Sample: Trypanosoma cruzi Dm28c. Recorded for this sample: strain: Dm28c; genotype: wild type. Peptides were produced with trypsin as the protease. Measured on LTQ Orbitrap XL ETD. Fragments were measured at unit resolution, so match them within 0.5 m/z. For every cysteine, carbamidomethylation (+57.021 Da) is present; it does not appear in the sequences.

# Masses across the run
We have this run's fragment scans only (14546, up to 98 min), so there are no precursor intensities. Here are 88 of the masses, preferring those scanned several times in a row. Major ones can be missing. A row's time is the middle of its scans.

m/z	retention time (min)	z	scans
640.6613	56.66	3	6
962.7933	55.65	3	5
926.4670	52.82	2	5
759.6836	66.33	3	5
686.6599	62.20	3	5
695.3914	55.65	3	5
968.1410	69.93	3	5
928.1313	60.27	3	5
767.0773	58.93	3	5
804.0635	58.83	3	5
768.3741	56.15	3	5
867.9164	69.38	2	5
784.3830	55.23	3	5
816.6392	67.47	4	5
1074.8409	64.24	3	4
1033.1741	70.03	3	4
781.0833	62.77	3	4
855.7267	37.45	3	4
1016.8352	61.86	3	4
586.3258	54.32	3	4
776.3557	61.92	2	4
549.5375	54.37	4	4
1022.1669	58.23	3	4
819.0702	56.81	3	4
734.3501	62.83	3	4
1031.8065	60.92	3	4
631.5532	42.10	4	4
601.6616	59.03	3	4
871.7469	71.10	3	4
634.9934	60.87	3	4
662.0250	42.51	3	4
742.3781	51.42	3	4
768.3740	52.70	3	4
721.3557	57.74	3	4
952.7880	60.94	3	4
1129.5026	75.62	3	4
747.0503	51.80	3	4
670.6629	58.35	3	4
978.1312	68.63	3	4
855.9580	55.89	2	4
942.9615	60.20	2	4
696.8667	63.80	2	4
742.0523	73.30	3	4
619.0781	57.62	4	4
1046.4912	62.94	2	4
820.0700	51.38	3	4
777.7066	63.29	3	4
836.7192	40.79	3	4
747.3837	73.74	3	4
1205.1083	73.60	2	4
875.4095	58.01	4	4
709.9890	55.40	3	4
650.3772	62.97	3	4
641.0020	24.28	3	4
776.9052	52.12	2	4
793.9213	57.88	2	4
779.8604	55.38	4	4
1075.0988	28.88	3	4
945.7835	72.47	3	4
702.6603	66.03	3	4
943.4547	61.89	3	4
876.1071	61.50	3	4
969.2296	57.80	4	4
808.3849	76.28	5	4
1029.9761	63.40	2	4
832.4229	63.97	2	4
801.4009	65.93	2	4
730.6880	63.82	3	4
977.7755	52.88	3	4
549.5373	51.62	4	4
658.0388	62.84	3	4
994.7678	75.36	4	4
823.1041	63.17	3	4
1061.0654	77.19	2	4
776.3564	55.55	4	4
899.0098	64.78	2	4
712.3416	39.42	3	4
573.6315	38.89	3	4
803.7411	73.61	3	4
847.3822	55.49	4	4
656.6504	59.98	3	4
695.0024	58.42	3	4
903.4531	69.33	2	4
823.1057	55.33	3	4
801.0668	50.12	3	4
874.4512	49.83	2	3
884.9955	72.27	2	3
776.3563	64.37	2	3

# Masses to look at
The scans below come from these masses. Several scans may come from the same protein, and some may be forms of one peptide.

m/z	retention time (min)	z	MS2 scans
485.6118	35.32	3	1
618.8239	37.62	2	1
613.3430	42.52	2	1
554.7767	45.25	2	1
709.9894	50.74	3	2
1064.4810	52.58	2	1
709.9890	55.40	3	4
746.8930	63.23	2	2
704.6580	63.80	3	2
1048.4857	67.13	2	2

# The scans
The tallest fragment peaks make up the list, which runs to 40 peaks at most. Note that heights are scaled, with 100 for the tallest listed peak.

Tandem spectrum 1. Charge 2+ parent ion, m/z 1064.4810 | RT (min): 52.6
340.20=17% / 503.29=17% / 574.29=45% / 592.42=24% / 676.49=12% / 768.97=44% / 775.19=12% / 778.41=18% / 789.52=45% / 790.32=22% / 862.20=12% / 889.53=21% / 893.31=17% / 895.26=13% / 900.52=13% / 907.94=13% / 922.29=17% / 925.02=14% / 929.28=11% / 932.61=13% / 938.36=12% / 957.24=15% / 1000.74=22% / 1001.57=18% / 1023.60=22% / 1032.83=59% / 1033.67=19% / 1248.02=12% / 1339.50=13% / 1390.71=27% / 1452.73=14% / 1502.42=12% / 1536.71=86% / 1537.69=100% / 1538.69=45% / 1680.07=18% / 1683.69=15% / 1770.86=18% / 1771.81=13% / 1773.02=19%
Assignment: SGAAASM[Oxidation]PGM[Oxidation]MDTVLNLGMNK
Chance of being right: 0.65
Next best: SGAAASM[Oxidation]PGMM[Oxidation]DTVLNLGMNK (0.20)
Same sequence; the site is what is uncertain.
Source protein: Pyruvate, phosphate dikinase (C3747_44g137, A0A2V2WXN9)
Annotation, taking the likeliest candidate: b5-H2O = 340.20; b7-H2O = 574.29; b7 = 592.42; y6 = 676.49; y14²⁺ = 768.97; y7 = 789.52; b10 = 893.31; y18²⁺ = 957.24; b14 = 1339.50; b15 = 1452.73; y14 = 1536.71; y14+i = 1537.69; y15 = 1683.69; y16 = 1770.86; y16+i = 1771.81

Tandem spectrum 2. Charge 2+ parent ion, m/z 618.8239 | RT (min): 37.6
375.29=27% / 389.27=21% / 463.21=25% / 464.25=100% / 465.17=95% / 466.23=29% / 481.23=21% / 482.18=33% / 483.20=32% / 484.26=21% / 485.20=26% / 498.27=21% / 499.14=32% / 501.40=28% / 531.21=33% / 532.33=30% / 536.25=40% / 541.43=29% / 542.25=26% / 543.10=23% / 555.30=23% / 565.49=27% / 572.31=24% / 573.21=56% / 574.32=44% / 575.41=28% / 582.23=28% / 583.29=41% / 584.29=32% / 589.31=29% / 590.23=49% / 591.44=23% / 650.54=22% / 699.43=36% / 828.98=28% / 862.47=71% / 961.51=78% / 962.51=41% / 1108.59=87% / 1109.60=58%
Assignment: KFVYYFGGQK
Chance of being right: 0.99
Source protein: Pyruvate, phosphate dikinase (C3747_44g137, A0A2V2WXN9)
Annotation: b3 = 375.29; y4 = 389.27; y8²⁺ = 481.23; y5 = 536.25; y6 = 699.43; y7 = 862.47; y8 = 961.51; y9 = 1108.59; y9+i = 1109.60

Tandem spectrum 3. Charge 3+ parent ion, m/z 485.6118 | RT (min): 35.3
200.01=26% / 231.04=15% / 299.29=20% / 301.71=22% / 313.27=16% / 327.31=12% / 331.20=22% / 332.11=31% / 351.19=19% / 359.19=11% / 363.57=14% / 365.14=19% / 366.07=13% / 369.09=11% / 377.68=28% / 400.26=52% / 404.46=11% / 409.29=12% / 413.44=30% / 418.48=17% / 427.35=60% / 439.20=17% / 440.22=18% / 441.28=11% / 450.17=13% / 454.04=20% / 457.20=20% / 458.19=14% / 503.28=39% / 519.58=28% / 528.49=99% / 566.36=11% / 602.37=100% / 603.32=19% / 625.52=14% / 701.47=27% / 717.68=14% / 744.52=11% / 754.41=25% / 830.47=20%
Assignment: TKGLPQEVVEQVK
Chance of being right: 0.90
Source protein: Pyruvate, phosphate dikinase (C3747_44g137, A0A2V2WXN9)
Annotation: y5²⁺ = 301.71; b6²⁺ = 313.27; y6²⁺ = 351.19; b7²⁺ = 377.68; b4 = 400.26; b8²⁺ = 427.35; y4 = 503.28; y9²⁺ = 528.49; y5 = 602.37; y5+i = 603.32; b6 = 625.52; y6 = 701.47; b7 = 754.41; y7 = 830.47

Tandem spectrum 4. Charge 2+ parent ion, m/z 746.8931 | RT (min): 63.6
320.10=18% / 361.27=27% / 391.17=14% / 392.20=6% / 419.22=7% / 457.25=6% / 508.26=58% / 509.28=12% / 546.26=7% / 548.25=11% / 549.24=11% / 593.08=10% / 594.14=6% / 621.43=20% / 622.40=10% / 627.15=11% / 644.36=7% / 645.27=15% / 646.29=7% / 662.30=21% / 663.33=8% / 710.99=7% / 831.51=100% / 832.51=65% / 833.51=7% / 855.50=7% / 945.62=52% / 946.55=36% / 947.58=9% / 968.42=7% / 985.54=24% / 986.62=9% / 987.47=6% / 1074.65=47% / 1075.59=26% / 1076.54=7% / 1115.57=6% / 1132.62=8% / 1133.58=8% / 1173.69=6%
Assignment: FGDVENPLLFSVR
Chance of being right: 0.99
Source protein: Pyruvate, phosphate dikinase (C3747_44g137, A0A2V2WXN9)
Annotation: b3 = 320.10; y3 = 361.27; a4 = 391.17; b4 = 419.22; y4 = 508.26; y4+i = 509.28; b5 = 548.25; y5 = 621.43; y5+i = 622.40; b6-H2O = 644.36; b6-NH3 = 645.27; b6-NH3+i = 646.29; b6 = 662.30; b6+i = 663.33; y7 = 831.51; y7+i = 832.51; b8-NH3 = 855.50; y8 = 945.62; y8+i = 946.55; b9-NH3 = 968.42; b9 = 985.54; b9+i = 986.62; y9 = 1074.65; y9+i = 1075.59; b10-NH3 = 1115.57; b10 = 1132.62; y10 = 1173.69

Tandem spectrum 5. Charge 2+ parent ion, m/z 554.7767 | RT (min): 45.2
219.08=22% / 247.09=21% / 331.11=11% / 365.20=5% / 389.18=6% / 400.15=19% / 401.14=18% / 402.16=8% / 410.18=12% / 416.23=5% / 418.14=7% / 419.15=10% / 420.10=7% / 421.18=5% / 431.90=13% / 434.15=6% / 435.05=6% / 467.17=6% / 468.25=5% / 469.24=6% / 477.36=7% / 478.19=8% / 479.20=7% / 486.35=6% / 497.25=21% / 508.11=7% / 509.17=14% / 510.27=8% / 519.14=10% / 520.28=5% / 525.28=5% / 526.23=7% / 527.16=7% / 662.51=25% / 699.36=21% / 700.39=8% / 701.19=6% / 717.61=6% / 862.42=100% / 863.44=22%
Relative to scan 2, this peptide measures about 128.09 Da lighter. The peaks in common include scan 2's y4, y6 and y7. Moved by the same mass: scan 2's b3 to 247.09 (b2 here).
Assignment: FVYYFGGQK
Chance of being right: 0.90
Source protein: Pyruvate, phosphate dikinase (C3747_44g137, A0A2V2WXN9)
Annotation: a2 = 219.08; b2 = 247.09; y4 = 389.18; b3 = 410.18; y7²⁺ = 431.90; y5-NH3 = 519.14; y6 = 699.36; y6+i = 700.39; y7 = 862.42; y7+i = 863.44

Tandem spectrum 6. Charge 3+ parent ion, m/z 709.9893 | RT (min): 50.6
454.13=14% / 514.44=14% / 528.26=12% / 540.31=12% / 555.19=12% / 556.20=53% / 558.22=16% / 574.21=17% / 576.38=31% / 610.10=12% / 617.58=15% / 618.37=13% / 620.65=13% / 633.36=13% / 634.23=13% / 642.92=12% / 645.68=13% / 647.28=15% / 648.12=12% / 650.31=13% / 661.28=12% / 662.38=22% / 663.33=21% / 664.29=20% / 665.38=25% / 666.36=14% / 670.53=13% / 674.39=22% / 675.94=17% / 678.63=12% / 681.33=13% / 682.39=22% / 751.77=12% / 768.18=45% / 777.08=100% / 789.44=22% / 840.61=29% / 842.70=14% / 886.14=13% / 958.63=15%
Assignment: SGAAASMPGM[Oxidation]M[Oxidation]DTVLNLGMNK
Chance of being right: 0.80
Source protein: Pyruvate, phosphate dikinase (C3747_44g137, A0A2V2WXN9), if the peptide is right
Annotation: b7-H2O = 558.22; b7 = 576.38; b13²⁺ = 620.65; b14²⁺ = 670.53; y14²⁺ = 777.08; y7 = 789.44; b17²⁺ = 840.61; y15²⁺ = 842.70; y16²⁺ = 886.14

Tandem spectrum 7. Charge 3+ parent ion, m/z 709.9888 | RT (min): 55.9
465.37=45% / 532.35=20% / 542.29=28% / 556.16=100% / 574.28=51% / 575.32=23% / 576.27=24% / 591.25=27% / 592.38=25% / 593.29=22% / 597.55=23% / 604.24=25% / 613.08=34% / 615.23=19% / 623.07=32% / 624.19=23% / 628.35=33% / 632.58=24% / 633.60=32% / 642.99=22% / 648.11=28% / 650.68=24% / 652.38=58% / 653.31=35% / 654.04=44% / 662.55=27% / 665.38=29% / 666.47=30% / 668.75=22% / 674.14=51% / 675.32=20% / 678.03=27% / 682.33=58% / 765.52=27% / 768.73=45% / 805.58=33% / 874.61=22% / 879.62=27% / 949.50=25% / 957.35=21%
Assignment: SGAAASM[Oxidation]PGMMDTVLNLGM[Oxidation]NK
Chance of being right: 0.55
Source protein: Pyruvate, phosphate dikinase (C3747_44g137, A0A2V2WXN9), if the peptide is right
Annotation: y4 = 465.37; b13²⁺ = 613.08; b14²⁺ = 662.55; y7 = 805.58; y18²⁺ = 957.35

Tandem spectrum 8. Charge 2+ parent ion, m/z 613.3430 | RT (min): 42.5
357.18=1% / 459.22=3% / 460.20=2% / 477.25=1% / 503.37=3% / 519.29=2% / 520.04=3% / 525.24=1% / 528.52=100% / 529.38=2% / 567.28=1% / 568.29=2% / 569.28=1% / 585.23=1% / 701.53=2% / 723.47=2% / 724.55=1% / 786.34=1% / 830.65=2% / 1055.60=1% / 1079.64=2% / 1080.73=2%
Compared with scan 3, the neutral mass is about 229.14 Da lighter. Recurring here: scan 3's y4, y6 and y9²⁺.
Assignment: GLPQEVVEQVK
Chance of being right: 0.99
Source protein: Pyruvate, phosphate dikinase (C3747_44g137, A0A2V2WXN9)
Annotation: y4 = 503.37; y9²⁺ = 528.52; y6 = 701.53; b7 = 723.47; b7+i = 724.55; b10 = 1079.64; b10+i = 1080.73

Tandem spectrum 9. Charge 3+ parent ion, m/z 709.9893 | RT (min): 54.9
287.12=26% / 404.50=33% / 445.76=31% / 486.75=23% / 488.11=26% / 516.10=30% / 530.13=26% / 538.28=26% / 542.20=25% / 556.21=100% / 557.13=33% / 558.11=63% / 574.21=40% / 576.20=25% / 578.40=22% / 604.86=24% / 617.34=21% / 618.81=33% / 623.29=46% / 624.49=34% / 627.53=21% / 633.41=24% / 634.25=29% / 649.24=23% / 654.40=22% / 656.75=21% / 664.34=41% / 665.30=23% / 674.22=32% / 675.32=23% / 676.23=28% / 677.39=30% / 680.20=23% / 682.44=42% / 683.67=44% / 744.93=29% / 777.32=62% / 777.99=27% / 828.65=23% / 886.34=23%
Assignment: SGAAASMPGMM[Oxidation]DTVLNLGM[Oxidation]NK
Chance of being right: 0.60
Next best: SGAAASMPGM[Oxidation]MDTVLNLGM[Oxidation]NK (0.15); SGAAASMPGM[Oxidation]M[Oxidation]DTVLNLGMNK (0.10)
Same sequence; the site is what is uncertain.
Source protein: Pyruvate, phosphate dikinase (C3747_44g137, A0A2V2WXN9)
Annotation, taking the likeliest candidate: b4 = 287.12; b7 = 576.20; y5 = 578.40; y11²⁺ = 634.25; y14²⁺ = 777.32; y16²⁺ or y8-H2O = 886.34

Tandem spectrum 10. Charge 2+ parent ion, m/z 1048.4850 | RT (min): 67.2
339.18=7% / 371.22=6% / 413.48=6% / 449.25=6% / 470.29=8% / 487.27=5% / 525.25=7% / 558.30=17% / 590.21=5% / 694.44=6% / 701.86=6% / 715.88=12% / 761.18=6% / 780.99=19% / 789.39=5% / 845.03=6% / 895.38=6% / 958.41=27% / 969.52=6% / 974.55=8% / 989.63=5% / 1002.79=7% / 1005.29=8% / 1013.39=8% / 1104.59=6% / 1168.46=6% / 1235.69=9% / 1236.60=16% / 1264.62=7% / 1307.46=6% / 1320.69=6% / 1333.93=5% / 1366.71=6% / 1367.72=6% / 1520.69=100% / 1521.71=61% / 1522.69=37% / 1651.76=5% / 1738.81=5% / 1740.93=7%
Assignment: SGAAASMPGMMDTVLNLGMNK
Chance of being right: 0.99
Source protein: Pyruvate, phosphate dikinase (C3747_44g137, A0A2V2WXN9)
Annotation: y4 = 449.25; b7-H2O = 558.30; y14²⁺ = 761.18; y7 = 789.39; b11-H2O = 974.55; y9 = 989.63; y20²⁺ = 1005.29; y10 = 1104.59; y11 = 1235.69; b14 = 1307.46; y12 = 1366.71; y12+i = 1367.72; y14 = 1520.69; y14+i = 1521.71; y15 = 1651.76; y16 = 1738.81

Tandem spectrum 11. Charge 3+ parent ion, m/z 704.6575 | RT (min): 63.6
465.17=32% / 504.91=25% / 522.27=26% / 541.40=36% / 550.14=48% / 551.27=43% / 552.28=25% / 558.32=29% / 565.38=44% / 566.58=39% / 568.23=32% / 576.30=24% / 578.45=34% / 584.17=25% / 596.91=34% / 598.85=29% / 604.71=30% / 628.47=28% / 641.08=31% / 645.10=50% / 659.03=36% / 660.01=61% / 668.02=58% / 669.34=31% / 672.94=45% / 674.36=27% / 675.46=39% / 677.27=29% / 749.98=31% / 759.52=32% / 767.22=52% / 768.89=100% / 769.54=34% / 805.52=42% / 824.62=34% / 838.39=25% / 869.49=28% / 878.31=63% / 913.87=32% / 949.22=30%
Compared with scan 10, this peptide measures about 16.00 Da heavier. Shifted by that mass, divided by the ion's charge: that scan's y4 to 465.17, y7 to 805.52, y14²⁺ to 768.89.
Assignment: SGAAASMPGMMDTVLNLGM[Oxidation]NK
Chance of being right: 0.90
Source protein: Pyruvate, phosphate dikinase (C3747_44g137, A0A2V2WXN9)
Annotation: y4 = 465.17; b7-H2O = 558.32; b7 = 576.30; y5 = 578.45; b13²⁺ = 604.71; y6-H2O = 674.36; y14²⁺ = 768.89; y7 = 805.52; b17²⁺ = 824.62; y16²⁺ = 878.31; y17²⁺ = 913.87; y18²⁺ = 949.22

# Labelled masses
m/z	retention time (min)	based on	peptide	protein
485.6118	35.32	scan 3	TKGLPQEVVEQVK	Pyruvate, phosphate dikinase (A0A2V2WXN9)
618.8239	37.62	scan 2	KFVYYFGGQK	Pyruvate, phosphate dikinase (A0A2V2WXN9)
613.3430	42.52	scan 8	GLPQEVVEQVK	Pyruvate, phosphate dikinase (A0A2V2WXN9)
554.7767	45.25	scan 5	FVYYFGGQK	Pyruvate, phosphate dikinase (A0A2V2WXN9)
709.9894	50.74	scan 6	SGAAASMPGM[Oxidation]M[Oxidation]DTVLNLGMNK (uncertain)	Pyruvate, phosphate dikinase (A0A2V2WXN9), if the peptide is right
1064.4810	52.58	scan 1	SGAAASM[Oxidation]PGM[Oxidation]MDTVLNLGMNK (site uncertain)	Pyruvate, phosphate dikinase (A0A2V2WXN9)
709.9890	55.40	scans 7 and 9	SGAAASMPGMM[Oxidation]DTVLNLGM[Oxidation]NK (site uncertain)	Pyruvate, phosphate dikinase (A0A2V2WXN9)
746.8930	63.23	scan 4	FGDVENPLLFSVR	Pyruvate, phosphate dikinase (A0A2V2WXN9)
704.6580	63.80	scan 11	SGAAASMPGMMDTVLNLGM[Oxidation]NK	Pyruvate, phosphate dikinase (A0A2V2WXN9)
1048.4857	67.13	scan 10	SGAAASMPGMMDTVLNLGMNK	Pyruvate, phosphate dikinase (A0A2V2WXN9)

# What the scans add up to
- Scans 1, 2, 3, 4, 5, 8, 9, 10 and 11: 6 peptides of Pyruvate, phosphate dikinase (C3747_44g137, A0A2V2WXN9). These scans cover residues 5-14, 59-71 and 85-118 of its 913 residues. Scans 6 and 7 may belong here too.